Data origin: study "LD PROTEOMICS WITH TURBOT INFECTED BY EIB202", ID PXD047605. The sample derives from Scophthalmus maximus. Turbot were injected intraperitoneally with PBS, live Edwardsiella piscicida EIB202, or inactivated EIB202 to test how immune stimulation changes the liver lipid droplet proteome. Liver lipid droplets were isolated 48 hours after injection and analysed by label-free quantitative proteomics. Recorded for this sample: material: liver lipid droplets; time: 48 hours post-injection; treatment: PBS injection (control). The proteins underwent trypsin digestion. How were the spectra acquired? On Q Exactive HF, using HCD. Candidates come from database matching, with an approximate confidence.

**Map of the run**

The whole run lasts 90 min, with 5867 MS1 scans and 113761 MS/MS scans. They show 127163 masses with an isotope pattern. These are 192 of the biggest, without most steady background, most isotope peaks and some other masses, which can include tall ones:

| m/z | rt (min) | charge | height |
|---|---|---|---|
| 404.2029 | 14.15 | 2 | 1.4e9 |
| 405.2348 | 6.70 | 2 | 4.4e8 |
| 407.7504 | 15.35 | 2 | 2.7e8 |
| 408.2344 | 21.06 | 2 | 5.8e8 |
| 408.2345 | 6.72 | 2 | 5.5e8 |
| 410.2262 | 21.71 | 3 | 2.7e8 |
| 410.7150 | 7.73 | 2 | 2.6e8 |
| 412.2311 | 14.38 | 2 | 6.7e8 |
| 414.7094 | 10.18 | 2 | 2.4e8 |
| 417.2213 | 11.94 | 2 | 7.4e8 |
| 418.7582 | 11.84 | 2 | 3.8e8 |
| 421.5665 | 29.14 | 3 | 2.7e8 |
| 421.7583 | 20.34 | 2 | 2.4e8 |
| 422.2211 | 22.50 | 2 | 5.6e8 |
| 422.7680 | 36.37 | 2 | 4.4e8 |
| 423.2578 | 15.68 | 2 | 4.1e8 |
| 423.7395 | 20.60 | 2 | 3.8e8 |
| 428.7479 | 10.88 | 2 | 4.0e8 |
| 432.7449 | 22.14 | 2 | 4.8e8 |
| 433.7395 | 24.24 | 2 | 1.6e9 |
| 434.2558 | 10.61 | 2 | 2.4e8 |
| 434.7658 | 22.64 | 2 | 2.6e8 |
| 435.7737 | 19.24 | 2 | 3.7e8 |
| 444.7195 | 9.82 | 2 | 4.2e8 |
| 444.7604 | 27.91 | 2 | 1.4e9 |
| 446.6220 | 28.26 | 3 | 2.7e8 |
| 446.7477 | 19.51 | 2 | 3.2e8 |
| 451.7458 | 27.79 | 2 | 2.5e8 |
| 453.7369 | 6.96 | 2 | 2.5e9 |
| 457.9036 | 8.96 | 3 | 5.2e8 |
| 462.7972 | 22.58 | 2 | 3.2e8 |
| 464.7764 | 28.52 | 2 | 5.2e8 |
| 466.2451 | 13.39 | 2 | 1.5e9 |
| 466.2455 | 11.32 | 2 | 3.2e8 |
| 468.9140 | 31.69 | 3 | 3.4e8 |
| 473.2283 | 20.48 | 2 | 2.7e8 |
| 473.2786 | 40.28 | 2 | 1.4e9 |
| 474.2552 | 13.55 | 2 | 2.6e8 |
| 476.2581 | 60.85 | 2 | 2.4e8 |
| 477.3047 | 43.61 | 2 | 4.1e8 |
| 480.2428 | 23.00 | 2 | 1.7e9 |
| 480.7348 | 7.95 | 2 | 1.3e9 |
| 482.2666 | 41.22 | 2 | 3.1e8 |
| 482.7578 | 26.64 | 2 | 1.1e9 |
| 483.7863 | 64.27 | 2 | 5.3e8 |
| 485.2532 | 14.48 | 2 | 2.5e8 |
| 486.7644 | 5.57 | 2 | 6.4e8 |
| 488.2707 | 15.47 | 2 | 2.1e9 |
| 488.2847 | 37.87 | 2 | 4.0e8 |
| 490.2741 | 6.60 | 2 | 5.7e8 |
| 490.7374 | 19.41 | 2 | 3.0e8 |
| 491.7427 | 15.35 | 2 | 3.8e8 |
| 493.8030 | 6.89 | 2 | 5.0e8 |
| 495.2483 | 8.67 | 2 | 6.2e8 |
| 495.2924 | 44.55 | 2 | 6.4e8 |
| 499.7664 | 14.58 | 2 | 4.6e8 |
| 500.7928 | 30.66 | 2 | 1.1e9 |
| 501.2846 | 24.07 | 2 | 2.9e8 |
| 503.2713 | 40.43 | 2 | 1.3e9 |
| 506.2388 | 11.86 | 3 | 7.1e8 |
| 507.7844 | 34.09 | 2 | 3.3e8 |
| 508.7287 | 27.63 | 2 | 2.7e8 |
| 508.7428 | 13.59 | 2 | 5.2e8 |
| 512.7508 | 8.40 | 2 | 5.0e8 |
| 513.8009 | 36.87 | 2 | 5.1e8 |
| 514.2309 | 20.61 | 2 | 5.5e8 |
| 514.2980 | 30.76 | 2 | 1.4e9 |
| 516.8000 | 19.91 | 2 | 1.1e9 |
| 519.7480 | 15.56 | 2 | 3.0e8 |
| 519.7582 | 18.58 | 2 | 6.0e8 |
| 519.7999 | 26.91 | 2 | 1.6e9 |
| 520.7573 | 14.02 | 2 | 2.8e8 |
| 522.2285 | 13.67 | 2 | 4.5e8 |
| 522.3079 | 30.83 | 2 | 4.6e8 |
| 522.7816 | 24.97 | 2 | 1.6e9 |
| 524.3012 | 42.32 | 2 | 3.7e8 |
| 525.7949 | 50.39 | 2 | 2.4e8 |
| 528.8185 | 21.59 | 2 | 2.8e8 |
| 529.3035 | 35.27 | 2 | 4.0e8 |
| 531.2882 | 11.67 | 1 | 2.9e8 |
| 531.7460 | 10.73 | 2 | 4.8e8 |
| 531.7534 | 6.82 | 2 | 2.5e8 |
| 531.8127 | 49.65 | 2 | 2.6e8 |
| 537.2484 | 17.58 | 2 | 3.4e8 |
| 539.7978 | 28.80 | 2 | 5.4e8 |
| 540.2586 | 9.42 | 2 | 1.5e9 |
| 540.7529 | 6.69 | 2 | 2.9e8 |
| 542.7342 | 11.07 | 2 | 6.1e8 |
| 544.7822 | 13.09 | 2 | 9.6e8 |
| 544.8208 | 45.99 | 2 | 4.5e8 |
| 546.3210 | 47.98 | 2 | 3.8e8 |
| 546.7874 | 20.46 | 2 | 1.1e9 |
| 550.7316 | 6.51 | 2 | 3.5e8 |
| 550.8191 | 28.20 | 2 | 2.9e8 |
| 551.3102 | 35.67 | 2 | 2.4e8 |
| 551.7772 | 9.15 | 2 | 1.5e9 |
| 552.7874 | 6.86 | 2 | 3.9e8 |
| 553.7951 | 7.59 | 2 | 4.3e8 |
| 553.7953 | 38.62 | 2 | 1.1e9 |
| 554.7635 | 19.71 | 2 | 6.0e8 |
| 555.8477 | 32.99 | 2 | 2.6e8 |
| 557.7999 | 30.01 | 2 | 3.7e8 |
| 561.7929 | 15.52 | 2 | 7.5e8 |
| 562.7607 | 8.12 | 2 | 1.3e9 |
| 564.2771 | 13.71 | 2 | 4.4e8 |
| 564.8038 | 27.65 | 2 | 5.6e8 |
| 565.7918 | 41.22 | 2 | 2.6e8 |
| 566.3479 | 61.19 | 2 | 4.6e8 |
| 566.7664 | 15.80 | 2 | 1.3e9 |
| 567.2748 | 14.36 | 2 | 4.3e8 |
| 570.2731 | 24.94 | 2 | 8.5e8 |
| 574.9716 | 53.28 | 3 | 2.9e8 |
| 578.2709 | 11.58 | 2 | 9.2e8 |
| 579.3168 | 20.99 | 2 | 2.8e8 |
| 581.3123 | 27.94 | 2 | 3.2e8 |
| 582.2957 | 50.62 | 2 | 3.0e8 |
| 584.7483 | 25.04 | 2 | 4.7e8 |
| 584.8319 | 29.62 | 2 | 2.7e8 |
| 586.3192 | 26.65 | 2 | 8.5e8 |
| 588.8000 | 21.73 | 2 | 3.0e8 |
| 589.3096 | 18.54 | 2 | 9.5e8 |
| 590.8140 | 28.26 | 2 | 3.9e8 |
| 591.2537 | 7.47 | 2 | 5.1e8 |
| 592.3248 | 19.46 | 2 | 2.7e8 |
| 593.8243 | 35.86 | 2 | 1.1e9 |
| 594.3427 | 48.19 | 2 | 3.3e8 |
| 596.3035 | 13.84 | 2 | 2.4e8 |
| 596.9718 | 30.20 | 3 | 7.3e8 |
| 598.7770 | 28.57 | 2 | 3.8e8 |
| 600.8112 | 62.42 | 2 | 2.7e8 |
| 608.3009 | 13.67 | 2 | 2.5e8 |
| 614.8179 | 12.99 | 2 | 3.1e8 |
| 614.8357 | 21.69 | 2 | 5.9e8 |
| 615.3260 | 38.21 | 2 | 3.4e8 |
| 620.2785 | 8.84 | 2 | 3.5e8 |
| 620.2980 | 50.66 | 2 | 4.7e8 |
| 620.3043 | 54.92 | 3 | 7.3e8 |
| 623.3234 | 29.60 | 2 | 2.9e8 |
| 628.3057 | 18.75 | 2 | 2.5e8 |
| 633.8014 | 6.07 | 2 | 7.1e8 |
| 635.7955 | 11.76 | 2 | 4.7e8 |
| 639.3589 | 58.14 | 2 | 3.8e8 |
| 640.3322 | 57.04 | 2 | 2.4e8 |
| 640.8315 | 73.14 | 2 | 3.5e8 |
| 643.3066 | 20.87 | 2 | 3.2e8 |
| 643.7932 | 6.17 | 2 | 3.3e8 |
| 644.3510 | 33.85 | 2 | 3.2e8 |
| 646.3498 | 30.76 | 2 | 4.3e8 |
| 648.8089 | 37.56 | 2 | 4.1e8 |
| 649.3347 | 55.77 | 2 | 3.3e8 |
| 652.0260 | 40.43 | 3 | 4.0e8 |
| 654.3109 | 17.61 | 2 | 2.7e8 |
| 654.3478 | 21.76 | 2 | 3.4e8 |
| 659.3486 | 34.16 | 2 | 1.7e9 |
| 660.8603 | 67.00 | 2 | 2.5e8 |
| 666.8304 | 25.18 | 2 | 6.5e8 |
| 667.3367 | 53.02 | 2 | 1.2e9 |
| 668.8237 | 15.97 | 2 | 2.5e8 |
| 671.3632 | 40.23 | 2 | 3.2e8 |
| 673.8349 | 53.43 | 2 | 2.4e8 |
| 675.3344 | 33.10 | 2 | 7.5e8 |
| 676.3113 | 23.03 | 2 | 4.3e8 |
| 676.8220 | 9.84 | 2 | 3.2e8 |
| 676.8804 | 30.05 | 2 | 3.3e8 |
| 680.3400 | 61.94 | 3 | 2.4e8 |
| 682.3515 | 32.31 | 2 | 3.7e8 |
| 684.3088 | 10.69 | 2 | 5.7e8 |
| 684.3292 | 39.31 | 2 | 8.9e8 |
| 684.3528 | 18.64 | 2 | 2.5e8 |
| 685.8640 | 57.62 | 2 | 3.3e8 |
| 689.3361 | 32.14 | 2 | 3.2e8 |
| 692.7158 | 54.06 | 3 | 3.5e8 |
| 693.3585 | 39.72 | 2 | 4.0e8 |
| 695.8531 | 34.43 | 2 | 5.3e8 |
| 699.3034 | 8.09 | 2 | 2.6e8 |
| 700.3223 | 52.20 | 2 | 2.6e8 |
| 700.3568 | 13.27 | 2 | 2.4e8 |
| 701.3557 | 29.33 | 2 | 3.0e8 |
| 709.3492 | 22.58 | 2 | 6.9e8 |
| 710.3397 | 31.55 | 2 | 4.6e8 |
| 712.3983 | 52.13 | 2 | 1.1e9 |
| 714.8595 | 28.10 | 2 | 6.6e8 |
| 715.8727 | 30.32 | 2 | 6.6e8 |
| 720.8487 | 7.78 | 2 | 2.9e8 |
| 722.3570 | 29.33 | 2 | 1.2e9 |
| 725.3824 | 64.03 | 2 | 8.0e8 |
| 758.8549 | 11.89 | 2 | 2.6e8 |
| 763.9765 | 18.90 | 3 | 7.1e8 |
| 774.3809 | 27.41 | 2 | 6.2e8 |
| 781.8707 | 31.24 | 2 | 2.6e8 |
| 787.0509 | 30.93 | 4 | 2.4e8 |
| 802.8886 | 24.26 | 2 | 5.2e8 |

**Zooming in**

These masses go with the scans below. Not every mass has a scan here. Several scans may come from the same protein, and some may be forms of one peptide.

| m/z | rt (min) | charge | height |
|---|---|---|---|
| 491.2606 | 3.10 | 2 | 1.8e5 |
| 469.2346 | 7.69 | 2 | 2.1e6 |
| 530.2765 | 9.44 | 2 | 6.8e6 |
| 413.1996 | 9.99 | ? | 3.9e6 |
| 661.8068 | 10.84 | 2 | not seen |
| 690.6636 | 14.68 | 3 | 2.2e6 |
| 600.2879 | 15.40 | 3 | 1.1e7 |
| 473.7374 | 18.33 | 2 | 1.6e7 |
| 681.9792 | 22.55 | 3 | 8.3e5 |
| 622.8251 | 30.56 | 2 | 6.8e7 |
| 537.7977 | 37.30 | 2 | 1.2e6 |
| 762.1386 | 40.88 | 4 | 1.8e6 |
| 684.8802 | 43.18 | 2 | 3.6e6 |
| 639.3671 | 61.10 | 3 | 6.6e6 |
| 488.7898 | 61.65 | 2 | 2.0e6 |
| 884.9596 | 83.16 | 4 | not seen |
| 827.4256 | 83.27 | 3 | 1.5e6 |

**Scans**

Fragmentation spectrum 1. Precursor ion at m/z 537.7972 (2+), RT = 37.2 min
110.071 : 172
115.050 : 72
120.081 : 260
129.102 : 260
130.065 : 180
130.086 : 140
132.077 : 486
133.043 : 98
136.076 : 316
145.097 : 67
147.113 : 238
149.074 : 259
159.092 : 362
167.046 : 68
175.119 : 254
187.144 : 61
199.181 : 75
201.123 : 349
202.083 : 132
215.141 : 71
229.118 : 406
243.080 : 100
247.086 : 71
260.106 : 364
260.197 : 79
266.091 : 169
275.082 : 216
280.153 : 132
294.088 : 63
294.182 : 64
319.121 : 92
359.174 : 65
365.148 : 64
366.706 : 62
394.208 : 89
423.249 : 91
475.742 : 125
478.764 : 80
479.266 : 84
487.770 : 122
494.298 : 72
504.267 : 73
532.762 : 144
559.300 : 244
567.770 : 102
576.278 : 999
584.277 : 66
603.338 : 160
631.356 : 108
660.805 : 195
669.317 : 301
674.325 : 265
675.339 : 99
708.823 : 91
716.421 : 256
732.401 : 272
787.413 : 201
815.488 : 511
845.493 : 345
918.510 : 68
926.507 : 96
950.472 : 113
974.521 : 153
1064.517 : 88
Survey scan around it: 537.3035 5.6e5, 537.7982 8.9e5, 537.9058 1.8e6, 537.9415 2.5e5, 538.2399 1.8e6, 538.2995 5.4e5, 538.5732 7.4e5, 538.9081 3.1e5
Marked peaks: 147.11 (y1 +K); 260.20 (y2 +L); 504.27 (y4 +DE); 603.34 (y5 +V); 716.42 (y6 +I); 815.49 (y7 +V); 260.11 (b2 +MQ); 359.17 (b3 +V); 129.10 (y1-18); 130.09 (y1-17); 243.08 (b2-17)
Top hit: MQVIVDELK
Conf.: 0.99

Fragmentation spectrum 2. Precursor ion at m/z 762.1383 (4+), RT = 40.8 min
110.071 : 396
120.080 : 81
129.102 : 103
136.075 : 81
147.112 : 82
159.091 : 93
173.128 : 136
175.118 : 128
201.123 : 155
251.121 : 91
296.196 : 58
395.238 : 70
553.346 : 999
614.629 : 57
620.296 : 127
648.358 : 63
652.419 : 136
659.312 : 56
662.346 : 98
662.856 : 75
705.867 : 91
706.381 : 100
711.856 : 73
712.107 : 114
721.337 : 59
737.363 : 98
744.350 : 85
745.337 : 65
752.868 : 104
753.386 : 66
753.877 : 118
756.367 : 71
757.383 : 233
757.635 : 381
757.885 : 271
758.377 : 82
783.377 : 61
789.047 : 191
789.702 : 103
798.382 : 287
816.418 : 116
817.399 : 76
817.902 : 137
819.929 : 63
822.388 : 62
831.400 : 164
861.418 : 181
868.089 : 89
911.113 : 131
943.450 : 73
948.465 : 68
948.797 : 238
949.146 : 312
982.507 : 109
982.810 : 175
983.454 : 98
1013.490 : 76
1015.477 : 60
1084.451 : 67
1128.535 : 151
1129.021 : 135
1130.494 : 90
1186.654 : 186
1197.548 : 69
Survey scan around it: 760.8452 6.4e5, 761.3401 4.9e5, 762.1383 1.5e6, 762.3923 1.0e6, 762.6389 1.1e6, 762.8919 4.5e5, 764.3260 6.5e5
Marked peaks: 175.12 (y1 +R); 553.35 (y5); 652.42 (y6 +V); 395.24 (y7^2+ +H); 817.90 (y14^2+); 861.42 (y15^2+ +S); 620.30 (y16^3+ +H); 868.09 (y22^3+); 911.11 (y23^3+ +E); 948.80 (y24^3+ +L); 711.86 (y24^4+); 982.51 (y25^3+ +T); 201.12 (b2 +VT); 1186.65 (b10); 662.35 (b11^2+ +H); 705.87 (b12^2+ +S); 819.93 (b14^2+ +LD); 948.47 (b16^2+ +EQ); 1128.54 (b19^2+ +EC[Carbamidomethyl]A); 798.38 (b20^3+ +H); 831.40 (b21^3+ +V); 296.20 (b3-18); 173.13 (a2); 757.38 (precursor-18^4+); 757.64 (precursor-17^4+); 110.07 (immonium H); 136.08 (immonium Y); 712.11 (y24^4+ iso1); 757.89 (precursor-17^4+ iso1)
Top hit: VTLEYRPVIDHSLDEQEC[Carbamidomethyl]AHVPPAIR isolated at M+1
Conf.: 0.99

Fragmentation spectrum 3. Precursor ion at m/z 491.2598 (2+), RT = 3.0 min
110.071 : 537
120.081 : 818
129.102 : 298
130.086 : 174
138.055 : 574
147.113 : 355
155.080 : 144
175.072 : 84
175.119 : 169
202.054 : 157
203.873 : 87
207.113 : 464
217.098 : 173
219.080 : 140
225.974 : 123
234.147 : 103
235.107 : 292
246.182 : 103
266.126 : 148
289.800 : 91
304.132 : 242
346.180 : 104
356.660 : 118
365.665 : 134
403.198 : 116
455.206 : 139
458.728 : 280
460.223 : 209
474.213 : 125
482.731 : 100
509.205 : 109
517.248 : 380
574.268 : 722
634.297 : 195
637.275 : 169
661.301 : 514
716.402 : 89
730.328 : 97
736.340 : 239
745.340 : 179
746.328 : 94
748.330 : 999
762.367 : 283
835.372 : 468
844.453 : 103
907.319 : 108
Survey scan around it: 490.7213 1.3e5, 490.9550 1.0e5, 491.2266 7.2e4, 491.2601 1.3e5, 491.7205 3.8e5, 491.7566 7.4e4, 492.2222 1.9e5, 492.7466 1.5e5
Marked peaks: 147.11 (y1 +K); 246.18 (y2 +V); 716.40 (y6); 844.45 (y7 +Q); 266.13 (b2 +HQ); 509.21 (b4 +QD); 637.28 (b5 +Q); 736.34 (b6 +V); 129.10 (y1-18); 130.09 (y1-17); 110.07 (immonium H)
Top hit: HQQDQVVK
Conf.: 0.99
Likely also present: FSSSGGGGGGGR [z=2] - 175.12 (y1); 235.11 (b2); 517.25 (y7); 574.27 (y8); 661.30 (y9); 748.33 (y10); 835.37 (y11)

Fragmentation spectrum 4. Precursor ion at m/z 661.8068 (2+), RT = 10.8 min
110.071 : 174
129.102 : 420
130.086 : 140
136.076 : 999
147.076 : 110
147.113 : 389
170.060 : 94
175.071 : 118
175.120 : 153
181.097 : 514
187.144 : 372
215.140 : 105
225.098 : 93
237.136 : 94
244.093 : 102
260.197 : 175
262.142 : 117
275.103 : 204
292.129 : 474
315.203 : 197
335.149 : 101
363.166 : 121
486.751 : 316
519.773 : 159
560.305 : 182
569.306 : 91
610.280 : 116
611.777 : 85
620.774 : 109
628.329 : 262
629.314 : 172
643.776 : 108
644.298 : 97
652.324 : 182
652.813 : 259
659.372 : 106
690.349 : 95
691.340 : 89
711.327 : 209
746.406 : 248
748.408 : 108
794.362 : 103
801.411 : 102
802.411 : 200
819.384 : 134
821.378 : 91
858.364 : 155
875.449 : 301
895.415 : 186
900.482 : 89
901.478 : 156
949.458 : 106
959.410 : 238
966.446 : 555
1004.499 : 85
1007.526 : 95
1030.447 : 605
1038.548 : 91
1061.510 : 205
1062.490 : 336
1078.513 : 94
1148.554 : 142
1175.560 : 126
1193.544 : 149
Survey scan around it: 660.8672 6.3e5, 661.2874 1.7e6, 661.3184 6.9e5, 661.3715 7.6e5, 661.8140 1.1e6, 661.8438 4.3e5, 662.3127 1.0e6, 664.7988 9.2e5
Marked peaks: 147.11 (y1 +K); 262.14 (y2 +D); 560.31 (y5 +ANL); 659.37 (y6 +V); 746.41 (y7 +S); 875.45 (y8 +E); 1004.50 (y9 +E); 1061.51 (y10 +G); 1148.55 (y11 +S); 175.07 (b2 +SS); 129.10 (y1-18); 130.09 (y1-17); 244.09 (b3-18); 147.08 (a2); 652.81 (precursor-18^2+)
Top hit: SSSGEESVANLDK
Conf.: 0.99

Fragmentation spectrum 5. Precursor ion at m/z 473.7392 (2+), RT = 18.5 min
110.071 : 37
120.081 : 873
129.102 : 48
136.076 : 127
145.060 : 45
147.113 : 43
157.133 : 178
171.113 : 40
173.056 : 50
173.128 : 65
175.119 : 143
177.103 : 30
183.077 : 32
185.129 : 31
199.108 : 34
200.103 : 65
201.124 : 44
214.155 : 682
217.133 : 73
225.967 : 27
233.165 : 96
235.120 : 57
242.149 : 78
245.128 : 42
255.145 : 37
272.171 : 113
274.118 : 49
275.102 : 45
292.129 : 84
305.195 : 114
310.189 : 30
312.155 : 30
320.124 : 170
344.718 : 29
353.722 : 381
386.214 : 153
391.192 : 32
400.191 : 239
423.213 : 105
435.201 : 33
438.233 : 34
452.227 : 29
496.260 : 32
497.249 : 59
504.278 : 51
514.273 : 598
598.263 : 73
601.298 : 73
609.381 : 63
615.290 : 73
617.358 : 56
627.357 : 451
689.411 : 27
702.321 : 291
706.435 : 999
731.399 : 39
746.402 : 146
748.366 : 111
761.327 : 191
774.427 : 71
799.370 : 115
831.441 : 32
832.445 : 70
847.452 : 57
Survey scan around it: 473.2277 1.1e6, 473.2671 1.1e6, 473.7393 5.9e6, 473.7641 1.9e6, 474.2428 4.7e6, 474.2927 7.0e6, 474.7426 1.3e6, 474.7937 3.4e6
Marked peaks: 175.12 (y1 +R); 386.21 (y3 +PN); 514.27 (y4 +Q); 627.36 (y5 +L); 774.43 (y6 +F); 173.06 (b2 +GD); 320.12 (b3 +F); 496.26 (y4-18); 497.25 (y4-17); 145.06 (a2); 292.13 (a3); 120.08 (immonium F)
Top hit: GDFLQPNR
Conf.: 0.80
Likely also present: VTELLTDR [z=2] - 201.12 (b2); 391.19 (y3); 504.28 (y4); 617.36 (y5); 746.40 (y6); 847.45 (y7)

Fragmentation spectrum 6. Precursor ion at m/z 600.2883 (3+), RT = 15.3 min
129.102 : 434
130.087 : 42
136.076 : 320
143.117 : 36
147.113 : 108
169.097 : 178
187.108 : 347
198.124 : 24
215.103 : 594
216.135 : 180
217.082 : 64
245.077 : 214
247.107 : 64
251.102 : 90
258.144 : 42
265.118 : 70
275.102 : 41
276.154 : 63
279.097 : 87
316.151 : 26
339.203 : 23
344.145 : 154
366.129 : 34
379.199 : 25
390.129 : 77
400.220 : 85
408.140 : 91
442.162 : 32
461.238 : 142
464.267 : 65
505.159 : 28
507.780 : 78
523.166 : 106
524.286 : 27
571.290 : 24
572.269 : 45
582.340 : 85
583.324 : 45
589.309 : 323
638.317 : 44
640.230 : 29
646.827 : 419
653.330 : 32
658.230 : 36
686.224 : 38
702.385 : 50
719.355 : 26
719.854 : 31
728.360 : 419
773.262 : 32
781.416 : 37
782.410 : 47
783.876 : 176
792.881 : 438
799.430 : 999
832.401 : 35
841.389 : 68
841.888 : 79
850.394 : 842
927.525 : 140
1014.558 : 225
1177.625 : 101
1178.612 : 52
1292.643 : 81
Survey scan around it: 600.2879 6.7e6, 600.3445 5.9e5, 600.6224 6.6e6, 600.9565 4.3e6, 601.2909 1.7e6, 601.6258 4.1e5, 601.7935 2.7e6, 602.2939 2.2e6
Marked peaks: 147.11 (y1 +K); 276.15 (y2 +E); 461.24 (y4 +GQ); 702.39 (y6 +LQ); 799.43 (y7 +P); 400.22 (y7^2+); 927.53 (y8 +K); 464.27 (y8^2+); 1014.56 (y9 +S); 507.78 (y9^2+); 1177.63 (y10 +Y); 589.31 (y10^2+); 1292.64 (y11 +D); 646.83 (y11^2+); 728.36 (y12^2+ +Y); 792.88 (y13^2+ +E); 850.39 (y14^2+ +D); 215.10 (b2 +VD); 344.15 (b3 +E); 129.10 (y1-18); 130.09 (y1-17); 258.14 (y2-18); 572.27 (y5-17); 781.42 (y7-18); 782.41 (y7-17); 638.32 (y11-17^2+); 719.36 (y12-18^2+); 783.88 (y13-18^2+); 841.39 (y14-18^2+); 841.89 (y14-17^2+); 187.11 (a2); 316.15 (a3); 198.12 (internal-SK-18); 216.14 (internal-SK); 217.08 (internal-DE-28); 245.08 (internal-DE); 251.10 (internal-YS); 279.10 (internal-YD); 339.20 (internal-PLQ); 366.13 (internal-DYS); 379.20 (internal-YSK); 390.13 (internal-DEY-18); 408.14 (internal-DEY); 442.16 (internal-YDY); 523.17 (internal-DEYD); 524.29 (internal-PLQGQ); 653.33 (internal-PLQGQE); 136.08 (immonium Y); 719.85 (y12-18^2+ iso1)
Top hit: VDEYDYSKPLQGQEK
Conf.: 0.99

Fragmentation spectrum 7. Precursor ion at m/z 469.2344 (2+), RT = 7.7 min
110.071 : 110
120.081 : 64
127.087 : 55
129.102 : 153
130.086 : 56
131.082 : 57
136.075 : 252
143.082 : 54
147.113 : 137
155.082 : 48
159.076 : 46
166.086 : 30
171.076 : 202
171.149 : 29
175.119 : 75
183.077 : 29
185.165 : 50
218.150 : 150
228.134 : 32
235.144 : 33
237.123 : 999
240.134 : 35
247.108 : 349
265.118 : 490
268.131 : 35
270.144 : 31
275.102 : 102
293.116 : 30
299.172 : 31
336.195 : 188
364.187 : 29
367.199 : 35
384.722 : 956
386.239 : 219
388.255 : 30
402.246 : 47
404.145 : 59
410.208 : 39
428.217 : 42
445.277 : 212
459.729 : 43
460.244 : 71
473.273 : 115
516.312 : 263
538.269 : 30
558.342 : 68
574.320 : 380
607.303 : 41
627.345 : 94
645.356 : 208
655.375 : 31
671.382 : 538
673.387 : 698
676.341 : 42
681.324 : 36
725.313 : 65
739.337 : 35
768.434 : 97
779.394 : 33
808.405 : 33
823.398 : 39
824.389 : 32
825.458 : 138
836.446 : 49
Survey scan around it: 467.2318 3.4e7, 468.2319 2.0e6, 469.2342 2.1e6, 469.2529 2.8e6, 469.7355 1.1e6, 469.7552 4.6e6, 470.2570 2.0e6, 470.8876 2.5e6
Marked peaks: 147.11 (y1 +K); 218.15 (y2 +A); 388.26 (y4 +GI); 445.28 (y5 +G); 516.31 (y6 +A); 645.36 (y7 +E); 293.12 (b2 +EY); 129.10 (y1-18); 130.09 (y1-17); 627.35 (y7-18); 275.10 (b2-18); 404.15 (b3-18); 265.12 (a2); 228.13 (internal-GGI); 299.17 (internal-AGGI); 136.08 (immonium Y)
Top hit: EYEAGGIAK
Conf.: 0.99

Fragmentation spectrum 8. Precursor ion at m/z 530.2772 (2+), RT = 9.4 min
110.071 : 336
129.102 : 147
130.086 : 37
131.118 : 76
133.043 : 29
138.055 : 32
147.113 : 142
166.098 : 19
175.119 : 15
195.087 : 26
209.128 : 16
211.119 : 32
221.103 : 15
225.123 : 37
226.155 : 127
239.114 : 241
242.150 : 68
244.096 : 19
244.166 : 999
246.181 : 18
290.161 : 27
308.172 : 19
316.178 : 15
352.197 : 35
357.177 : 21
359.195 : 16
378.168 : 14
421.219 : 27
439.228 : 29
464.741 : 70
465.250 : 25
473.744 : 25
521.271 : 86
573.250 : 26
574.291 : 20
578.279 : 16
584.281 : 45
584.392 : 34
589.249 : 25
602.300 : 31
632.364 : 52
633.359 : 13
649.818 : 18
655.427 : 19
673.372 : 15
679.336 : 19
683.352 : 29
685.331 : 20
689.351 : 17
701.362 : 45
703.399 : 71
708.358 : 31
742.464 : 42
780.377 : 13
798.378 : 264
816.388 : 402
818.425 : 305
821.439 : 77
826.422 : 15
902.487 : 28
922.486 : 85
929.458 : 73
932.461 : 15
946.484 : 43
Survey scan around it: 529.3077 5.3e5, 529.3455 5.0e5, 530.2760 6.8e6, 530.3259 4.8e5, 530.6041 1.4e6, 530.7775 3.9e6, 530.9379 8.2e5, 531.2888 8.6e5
Marked peaks: 147.11 (y1 +K); 244.17 (y2 +P); 359.20 (y3 +D); 708.36 (y6 +SYV); 821.44 (y7 +L); 922.49 (y8 +T); 239.11 (b2 +HT); 352.20 (b3 +L); 439.23 (b4 +S); 701.36 (b6 +YV); 816.39 (b7 +D); 129.10 (y1-18); 130.09 (y1-17); 226.16 (y2-18); 221.10 (b2-18); 421.22 (b4-18); 584.28 (b5-18); 683.35 (b6-18); 798.38 (b7-18); 211.12 (a2); 521.27 (precursor-18^2+); 378.17 (internal-YVD); 110.07 (immonium H)
Top hit: HTLSYVDPK
Conf.: 0.99
Likely also present: IQDAGTEVVK [z=2] - 242.15 (b2); 246.18 (y2); 357.18 (b3); 632.36 (y6); 703.40 (y7); 818.43 (y8); 946.48 (y9)

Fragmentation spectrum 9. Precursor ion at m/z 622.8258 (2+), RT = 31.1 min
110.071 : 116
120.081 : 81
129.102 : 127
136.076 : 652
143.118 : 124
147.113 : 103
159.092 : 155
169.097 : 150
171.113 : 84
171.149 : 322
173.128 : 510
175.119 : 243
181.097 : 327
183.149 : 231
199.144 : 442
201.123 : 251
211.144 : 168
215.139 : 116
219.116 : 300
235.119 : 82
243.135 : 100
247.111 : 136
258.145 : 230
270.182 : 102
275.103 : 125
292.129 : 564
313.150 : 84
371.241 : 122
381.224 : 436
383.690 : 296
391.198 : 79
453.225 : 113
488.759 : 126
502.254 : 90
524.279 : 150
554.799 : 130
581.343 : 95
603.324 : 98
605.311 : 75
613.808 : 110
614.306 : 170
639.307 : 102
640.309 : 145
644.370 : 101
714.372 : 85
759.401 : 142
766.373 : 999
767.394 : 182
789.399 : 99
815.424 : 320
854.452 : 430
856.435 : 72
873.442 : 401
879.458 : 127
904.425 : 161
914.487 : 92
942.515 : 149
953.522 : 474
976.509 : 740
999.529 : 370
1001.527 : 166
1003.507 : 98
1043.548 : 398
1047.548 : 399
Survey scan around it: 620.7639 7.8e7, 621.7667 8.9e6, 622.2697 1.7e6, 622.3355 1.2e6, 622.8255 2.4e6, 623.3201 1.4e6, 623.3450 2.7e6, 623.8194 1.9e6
Marked peaks: 175.12 (y1 +R); 371.24 (y3 +PV); 714.37 (y6 +IDD); 815.42 (y7 +T); 914.49 (y8 +V); 1001.53 (y9 +S); 644.37 (b7); 759.40 (b8 +D); 313.15 (b4-18); 614.31 (precursor-17^2+)
Top hit: SGVSVTIDDPVR
Conf.: 0.90
Alternatives: YQVSWSLPHK (prob. 0.05)

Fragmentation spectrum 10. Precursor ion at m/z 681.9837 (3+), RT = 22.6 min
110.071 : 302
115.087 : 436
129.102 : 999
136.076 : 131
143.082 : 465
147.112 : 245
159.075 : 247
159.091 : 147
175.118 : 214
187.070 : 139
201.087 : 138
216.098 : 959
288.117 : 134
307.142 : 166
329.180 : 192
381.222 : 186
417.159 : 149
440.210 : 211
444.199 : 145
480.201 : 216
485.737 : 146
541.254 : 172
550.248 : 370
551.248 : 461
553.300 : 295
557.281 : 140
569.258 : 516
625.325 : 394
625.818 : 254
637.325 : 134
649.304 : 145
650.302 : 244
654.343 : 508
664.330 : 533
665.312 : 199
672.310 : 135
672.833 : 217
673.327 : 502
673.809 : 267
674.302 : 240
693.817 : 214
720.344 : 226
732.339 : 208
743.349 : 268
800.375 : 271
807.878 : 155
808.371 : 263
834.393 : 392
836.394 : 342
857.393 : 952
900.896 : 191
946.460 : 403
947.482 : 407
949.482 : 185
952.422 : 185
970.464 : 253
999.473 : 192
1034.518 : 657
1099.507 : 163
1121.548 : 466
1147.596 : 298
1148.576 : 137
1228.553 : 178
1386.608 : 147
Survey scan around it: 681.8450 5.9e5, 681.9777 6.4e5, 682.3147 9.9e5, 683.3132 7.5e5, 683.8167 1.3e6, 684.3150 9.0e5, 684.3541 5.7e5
Marked peaks: 147.11 (y1 +K); 307.14 (y2 +C[Carbamidomethyl]); 444.20 (y3 +H); 557.28 (y4 +L); 672.31 (y5 +D); 743.35 (y6 +A); 800.38 (y7 +G); 857.39 (y8 +G); 970.46 (y9 +L); 485.74 (y9^2+); 1099.51 (y10 +E); 1228.55 (y11 +E); 650.30 (y12^2+ +A); 1386.61 (y13 +S); 693.82 (y13^2+); 807.88 (y15^2+ +EV); 900.90 (y17^2+ +GE); 143.08 (b2 +AA); 129.10 (y1-18); 541.25 (y10-18^2+); 115.09 (a2); 288.12 (internal-TGE); 417.16 (internal-TGEE); 110.07 (immonium H)
Top hit: AATGEEVSAEELGGADLHC[Carbamidomethyl]K
Conf.: 0.99

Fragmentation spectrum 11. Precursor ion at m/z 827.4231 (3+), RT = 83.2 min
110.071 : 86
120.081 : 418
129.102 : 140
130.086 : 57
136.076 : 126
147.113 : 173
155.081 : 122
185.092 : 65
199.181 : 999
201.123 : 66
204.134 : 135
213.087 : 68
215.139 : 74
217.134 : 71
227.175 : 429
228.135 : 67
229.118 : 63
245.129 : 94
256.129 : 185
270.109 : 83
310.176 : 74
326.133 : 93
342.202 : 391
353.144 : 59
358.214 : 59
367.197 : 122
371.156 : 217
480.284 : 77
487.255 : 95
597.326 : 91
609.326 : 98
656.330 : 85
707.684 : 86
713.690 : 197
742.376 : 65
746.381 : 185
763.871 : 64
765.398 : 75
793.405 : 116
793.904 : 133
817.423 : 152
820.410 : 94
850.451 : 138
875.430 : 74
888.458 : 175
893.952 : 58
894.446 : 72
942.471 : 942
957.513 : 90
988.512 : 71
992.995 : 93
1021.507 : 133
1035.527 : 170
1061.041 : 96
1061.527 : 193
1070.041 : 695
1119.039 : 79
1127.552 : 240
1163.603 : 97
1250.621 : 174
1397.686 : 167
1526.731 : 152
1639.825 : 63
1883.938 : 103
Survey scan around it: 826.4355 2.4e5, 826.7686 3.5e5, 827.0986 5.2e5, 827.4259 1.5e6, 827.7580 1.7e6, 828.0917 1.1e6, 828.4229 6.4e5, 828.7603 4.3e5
Marked peaks: 147.11 (y1 +K); 204.13 (y2 +G); 367.20 (y3 +Y); 480.28 (y4 +L); 609.33 (y5 +E); 746.38 (y6 +H); 817.42 (y7 +A); 888.46 (y8 +A); 1035.53 (y9 +F); 1250.62 (y11 +SQ); 1397.69 (y12 +F); 1526.73 (y13 +E); 763.87 (y13^2+); 1639.83 (y14 +L); 820.41 (y14^2+); 893.95 (y15^2+ +F); 1883.94 (y16 +P); 942.47 (y16^2+); 993.00 (y17^2+ +T); 1021.51 (y18^2+ +G); 1070.04 (y19^2+ +P); 713.69 (y19^3+); 1127.55 (y20^2+ +D); 227.18 (b2 +LL); 342.20 (b3 +D); 597.33 (b6 +PGT); 129.10 (y1-18); 130.09 (y1-17); 1061.04 (y19-18^2+); 1061.53 (y19-17^2+); 1119.04 (y20-17^2+); 199.18 (a2); 155.08 (internal-PG); 185.09 (internal-DP-28); 201.12 (internal-LD-28); 213.09 (internal-DP); 217.13 (internal-PF-28); 229.12 (internal-LD); 245.13 (internal-PF); 256.13 (internal-PGT); 270.11 (internal-DPG); 358.21 (internal-PFL); 371.16 (internal-DPGT); 487.26 (internal-PFLE); 110.07 (immonium H); 120.08 (immonium F); 136.08 (immonium Y); 894.45 (y15^2+ iso1)
Top hit: LLDPGTPFLEFSQFAAHELYGK
Conf.: 0.99

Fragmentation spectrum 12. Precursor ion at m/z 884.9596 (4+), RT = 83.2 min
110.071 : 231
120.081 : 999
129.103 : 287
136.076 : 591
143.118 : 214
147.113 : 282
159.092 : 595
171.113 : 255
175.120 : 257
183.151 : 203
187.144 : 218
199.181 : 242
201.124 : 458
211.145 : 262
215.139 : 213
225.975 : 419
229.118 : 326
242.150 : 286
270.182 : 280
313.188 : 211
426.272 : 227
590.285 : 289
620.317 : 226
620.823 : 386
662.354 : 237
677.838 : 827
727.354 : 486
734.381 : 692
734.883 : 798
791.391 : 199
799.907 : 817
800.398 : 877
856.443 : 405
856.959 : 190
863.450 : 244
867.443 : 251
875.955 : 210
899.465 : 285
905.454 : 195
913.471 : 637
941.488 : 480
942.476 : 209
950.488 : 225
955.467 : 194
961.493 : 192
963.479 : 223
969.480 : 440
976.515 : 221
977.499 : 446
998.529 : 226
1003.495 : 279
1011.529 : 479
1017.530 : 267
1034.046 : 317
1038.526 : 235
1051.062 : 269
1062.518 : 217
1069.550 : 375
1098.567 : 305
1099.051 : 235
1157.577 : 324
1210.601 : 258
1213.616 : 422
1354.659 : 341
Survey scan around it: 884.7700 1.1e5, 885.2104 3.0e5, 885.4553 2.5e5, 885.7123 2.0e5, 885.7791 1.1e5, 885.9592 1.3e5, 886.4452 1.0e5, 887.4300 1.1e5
Marked peaks: 175.12 (y1 +R); 590.29 (y5); 727.35 (y6 +H); 941.49 (y8 +TI); 1069.55 (y9 +Q); 620.32 (y11^2+ +GI); 1354.66 (y12 +N[Deamidated]); 677.84 (y12^2+); 734.38 (y13^2+ +L); 799.91 (y14^2+ +M); 856.44 (y15^2+ +L); 913.47 (y16^2+ +N); 977.50 (y17^2+ +Q); 1034.05 (y18^2+ +L); 1098.57 (y19^2+ +E); 171.11 (b2 +GI); 270.18 (b3 +V); 899.47 (b8); 998.53 (b9 +V); 791.39 (y14-17^2+); 1210.60 (b11-18); 143.12 (a2); 187.14 (internal-TL-28); 201.12 (internal-DL-28); 215.14 (internal-TL); 229.12 (internal-DL); 242.15 (internal-LQ); 110.07 (immonium H); 159.09 (immonium W); 734.88 (y13^2+ iso1)
Top hit: GIVWNTDLVETLELQNLMLN[Deamidated]GIQTIHSAEQR
Conf.: 0.85

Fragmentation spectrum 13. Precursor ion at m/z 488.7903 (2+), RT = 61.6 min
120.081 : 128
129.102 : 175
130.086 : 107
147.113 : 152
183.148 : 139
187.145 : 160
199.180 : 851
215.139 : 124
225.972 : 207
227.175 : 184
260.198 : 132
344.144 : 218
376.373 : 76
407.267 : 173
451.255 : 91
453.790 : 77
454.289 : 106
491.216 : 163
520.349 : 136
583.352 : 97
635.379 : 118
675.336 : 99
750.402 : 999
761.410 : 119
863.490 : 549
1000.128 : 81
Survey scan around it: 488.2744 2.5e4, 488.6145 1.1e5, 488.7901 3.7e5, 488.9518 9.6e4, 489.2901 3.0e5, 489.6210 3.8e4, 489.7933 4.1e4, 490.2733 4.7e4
Marked peaks: 147.11 (y1 +K); 260.20 (y2 +L); 407.27 (y3 +F); 520.35 (y4 +L); 635.38 (y5 +D); 750.40 (y6 +D); 863.49 (y7 +L); 227.18 (b2 +LL); 129.10 (y1-18); 130.09 (y1-17); 199.18 (a2); 344.14 (internal-LDD); 491.22 (internal-DDLF); 120.08 (immonium F)
Top hit: LLDDLFLK
Conf.: 0.99

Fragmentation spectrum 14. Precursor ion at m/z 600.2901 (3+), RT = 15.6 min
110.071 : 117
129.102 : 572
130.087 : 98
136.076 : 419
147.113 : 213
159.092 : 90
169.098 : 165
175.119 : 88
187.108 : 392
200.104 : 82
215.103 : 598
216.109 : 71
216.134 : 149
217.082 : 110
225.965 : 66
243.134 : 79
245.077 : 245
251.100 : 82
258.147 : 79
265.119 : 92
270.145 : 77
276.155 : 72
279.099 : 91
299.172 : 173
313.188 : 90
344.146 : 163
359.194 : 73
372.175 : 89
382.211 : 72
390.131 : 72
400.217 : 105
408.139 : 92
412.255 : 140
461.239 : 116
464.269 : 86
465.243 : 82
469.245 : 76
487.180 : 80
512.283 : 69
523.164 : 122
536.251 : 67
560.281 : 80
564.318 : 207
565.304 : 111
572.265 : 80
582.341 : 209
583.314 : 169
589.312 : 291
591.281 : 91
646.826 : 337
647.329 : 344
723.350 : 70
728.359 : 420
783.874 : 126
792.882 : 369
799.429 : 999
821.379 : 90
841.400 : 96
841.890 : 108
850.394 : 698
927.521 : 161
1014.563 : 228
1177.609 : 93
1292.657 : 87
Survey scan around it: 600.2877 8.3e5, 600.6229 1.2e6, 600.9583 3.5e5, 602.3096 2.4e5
Same precursor as scan 6 and at about the same time. Shared peaks include scan 6's y9, y10, y10^2+, y11, y11^2+, y12^2+, y13^2+ and y14^2+.
Marked peaks: 147.11 (y1 +K); 276.16 (y2 +E); 461.24 (y4 +GQ); 799.43 (y7 +PLQ); 400.22 (y7^2+); 927.52 (y8 +K); 464.27 (y8^2+); 1014.56 (y9 +S); 1177.61 (y10 +Y); 589.31 (y10^2+); 1292.66 (y11 +D); 646.83 (y11^2+); 728.36 (y12^2+ +Y); 792.88 (y13^2+ +E); 850.39 (y14^2+ +D); 215.10 (b2 +VD); 344.15 (b3 +E); 129.10 (y1-18); 130.09 (y1-17); 258.15 (y2-18); 572.27 (y5-17); 783.87 (y13-18^2+); 841.40 (y14-18^2+); 841.89 (y14-17^2+); 187.11 (a2); 216.13 (internal-SK); 217.08 (internal-DE-28); 245.08 (internal-DE); 279.10 (internal-YD); 299.17 (internal-LQG); 313.19 (internal-SKP); 390.13 (internal-DEY-18); 408.14 (internal-DEY); 523.16 (internal-DEYD); 136.08 (immonium Y); 647.33 (y11^2+ iso1)
Top hit: VDEYDYSKPLQGQEK
Conf.: 0.99

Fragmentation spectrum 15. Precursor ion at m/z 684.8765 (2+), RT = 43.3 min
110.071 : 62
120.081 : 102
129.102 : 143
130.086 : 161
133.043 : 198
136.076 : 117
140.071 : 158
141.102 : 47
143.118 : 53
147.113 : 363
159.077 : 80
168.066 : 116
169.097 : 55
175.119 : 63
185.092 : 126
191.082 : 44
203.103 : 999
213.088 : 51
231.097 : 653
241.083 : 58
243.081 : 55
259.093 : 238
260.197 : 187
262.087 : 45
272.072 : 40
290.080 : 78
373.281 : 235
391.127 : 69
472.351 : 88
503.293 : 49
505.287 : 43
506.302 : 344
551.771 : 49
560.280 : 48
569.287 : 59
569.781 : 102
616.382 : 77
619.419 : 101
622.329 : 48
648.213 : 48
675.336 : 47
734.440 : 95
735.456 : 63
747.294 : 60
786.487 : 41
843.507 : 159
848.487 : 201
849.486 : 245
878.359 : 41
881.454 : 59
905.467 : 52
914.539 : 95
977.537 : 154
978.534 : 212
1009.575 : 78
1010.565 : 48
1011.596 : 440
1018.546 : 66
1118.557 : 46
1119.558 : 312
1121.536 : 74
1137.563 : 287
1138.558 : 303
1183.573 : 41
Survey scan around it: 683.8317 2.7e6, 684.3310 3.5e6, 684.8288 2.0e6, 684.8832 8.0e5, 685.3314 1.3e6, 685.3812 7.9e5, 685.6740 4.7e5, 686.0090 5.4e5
Marked peaks: 175.12 (y1 +R); 503.29 (y5); 616.38 (y6 +I); 786.49 (y8 +GI); 843.51 (y9 +G); 914.54 (y10 +A); 1011.60 (y11 +P); 506.30 (y11^2+); 259.09 (b2 +EE); 241.08 (b2-18); 231.10 (a2)
Top hit: EEVPAGGIITGIGR
Conf.: 0.99
Likely also present: TEC[Carbamidomethyl]ENDFVLIK [z=2] - 147.11 (y1); 260.20 (y2); 373.28 (y3); 391.13 (b3); 472.35 (y4); 619.42 (y5); 848.49 (y7); 977.54 (y8); 1137.56 (y9)

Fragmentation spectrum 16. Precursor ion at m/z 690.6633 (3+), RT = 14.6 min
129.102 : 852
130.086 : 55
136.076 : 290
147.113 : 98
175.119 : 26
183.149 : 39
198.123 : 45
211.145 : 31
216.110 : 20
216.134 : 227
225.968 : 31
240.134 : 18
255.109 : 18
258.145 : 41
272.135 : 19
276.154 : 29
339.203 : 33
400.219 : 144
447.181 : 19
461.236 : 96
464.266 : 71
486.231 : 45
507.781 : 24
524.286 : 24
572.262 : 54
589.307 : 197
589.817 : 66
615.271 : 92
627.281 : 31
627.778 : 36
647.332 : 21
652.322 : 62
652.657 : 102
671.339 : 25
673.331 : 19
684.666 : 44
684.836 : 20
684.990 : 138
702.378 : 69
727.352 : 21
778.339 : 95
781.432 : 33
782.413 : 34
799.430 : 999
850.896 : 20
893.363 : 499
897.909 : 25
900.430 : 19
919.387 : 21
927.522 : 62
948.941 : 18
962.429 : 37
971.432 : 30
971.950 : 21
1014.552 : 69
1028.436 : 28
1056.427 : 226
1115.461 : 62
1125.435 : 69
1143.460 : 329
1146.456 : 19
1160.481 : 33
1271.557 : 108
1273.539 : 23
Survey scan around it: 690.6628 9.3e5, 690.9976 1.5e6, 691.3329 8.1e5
Compared with scan 14, this peptide measures about 271.12 Da heavier. Recurring here: scan 14's y2, y4, y7, y7^2+, y8, y8^2+, y9 and y10^2+. Moved by the same mass: that scan's b2 to 486.23 (b4 here), b3 to 615.27 (b5 here).
Marked peaks: 147.11 (y1 +K); 276.15 (y2 +E); 461.24 (y4 +GQ); 702.38 (y6 +LQ); 799.43 (y7 +P); 400.22 (y7^2+); 927.52 (y8 +K); 464.27 (y8^2+); 1014.55 (y9 +S); 507.78 (y9^2+); 589.31 (y10^2+ +Y); 652.32 (y16^3+); 272.14 (b2 +DR); 486.23 (b4 +VD); 615.27 (b5 +E); 778.34 (b6 +Y); 893.36 (b7 +D); 447.18 (b7^2+); 1056.43 (b8 +Y); 1143.46 (b9 +S); 1271.56 (b10 +K); 897.91 (b15^2+); 962.43 (b16^2+ +E); 129.10 (y1-18); 130.09 (y1-17); 258.15 (y2-18); 572.26 (y5-17); 781.43 (y7-18); 782.41 (y7-17); 255.11 (b2-17); 1125.44 (b9-18); 627.28 (b10-18^2+); 1028.44 (a8); 1115.46 (a9); 684.67 (precursor-18^3+); 684.99 (precursor-17^3+); 183.15 (internal-PL-28); 198.12 (internal-SK-18); 211.15 (internal-PL); 216.13 (internal-SK); 339.20 (internal-PLQ); 524.29 (internal-PLQGQ); 136.08 (immonium Y); 627.78 (b10-18^2+ iso1); 652.66 (y16^3+ iso1)
Top hit: DRVDEYDYSKPLQGQEK
Conf.: 0.99

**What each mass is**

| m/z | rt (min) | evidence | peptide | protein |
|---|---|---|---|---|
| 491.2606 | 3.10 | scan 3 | HQQDQVVK | Phosphatidylinositol 3-kinase regulatory subunit alpha (A0A6A4RT61) |
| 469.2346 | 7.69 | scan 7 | EYEAGGIAK | Methylcrotonoyl-CoA carboxylase beta chain, mitochondrial (A0A6A4SJA0) |
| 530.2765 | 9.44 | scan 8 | HTLSYVDPK | sdha |
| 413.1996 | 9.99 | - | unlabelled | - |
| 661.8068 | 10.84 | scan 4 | SSSGEESVANLDK | sdha |
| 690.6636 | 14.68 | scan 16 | DRVDEYDYSKPLQGQEK | sdha |
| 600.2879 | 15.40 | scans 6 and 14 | VDEYDYSKPLQGQEK | sdha |
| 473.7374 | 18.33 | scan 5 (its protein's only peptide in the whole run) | GDFLQPNR (uncertain) | G-protein coupled receptors family 1 profile domain-containing protein (A0A6A4S0H9), if the peptide is right (rests on one peptide) |
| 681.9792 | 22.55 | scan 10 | AATGEEVSAEELGGADLHC[Carbamidomethyl]K | Methylcrotonoyl-CoA carboxylase beta chain, mitochondrial (A0A6A4SJA0) |
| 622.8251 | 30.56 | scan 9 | SGVSVTIDDPVR | SAP domain-containing protein (A0A6A4SDK0) |
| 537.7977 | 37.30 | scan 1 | MQVIVDELK | Methylcrotonoyl-CoA carboxylase beta chain, mitochondrial (A0A6A4SJA0) |
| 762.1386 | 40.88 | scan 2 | VTLEYRPVIDHSLDEQEC[Carbamidomethyl]AHVPPAIR isolated at M+1 | sdha |
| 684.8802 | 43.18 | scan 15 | EEVPAGGIITGIGR | Methylcrotonoyl-CoA carboxylase beta chain, mitochondrial (A0A6A4SJA0) |
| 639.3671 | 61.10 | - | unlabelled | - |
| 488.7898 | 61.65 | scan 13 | LLDDLFLK | SAP domain-containing protein (A0A6A4SDK0) |
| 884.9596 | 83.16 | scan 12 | GIVWNTDLVETLELQNLMLN[Deamidated]GIQTIHSAEQR | sdha |
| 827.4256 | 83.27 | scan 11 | LLDPGTPFLEFSQFAAHELYGK | Methylcrotonoyl-CoA carboxylase beta chain, mitochondrial (A0A6A4SJA0) |

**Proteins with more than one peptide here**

- Scans 1, 7, 10, 11 and 15: 5 peptides of Methylcrotonoyl-CoA carboxylase beta chain, mitochondrial (F2P81_014259, A0A6A4SJA0). These scans cover residues 50-58, 91-126, 250-269 and 413-421 of its 586 residues.
- Scans 2, 4, 6, 8, 12, 14 and 16: 6 peptides of Succinate dehydrogenase [ubiquinone] flavoprotein subunit, mitochondrial (sdha, A0A8D3BMB4). These scans cover residues 488-500, 557-587, 601-617, 627-635 and 639-664 of its 666 residues.
- Scans 9 and 13: 2 peptides of SAP domain-containing protein (F2P81_018296, A0A6A4SDK0). These scans cover residues 862-873 and 1097-1104 of its 1231 residues.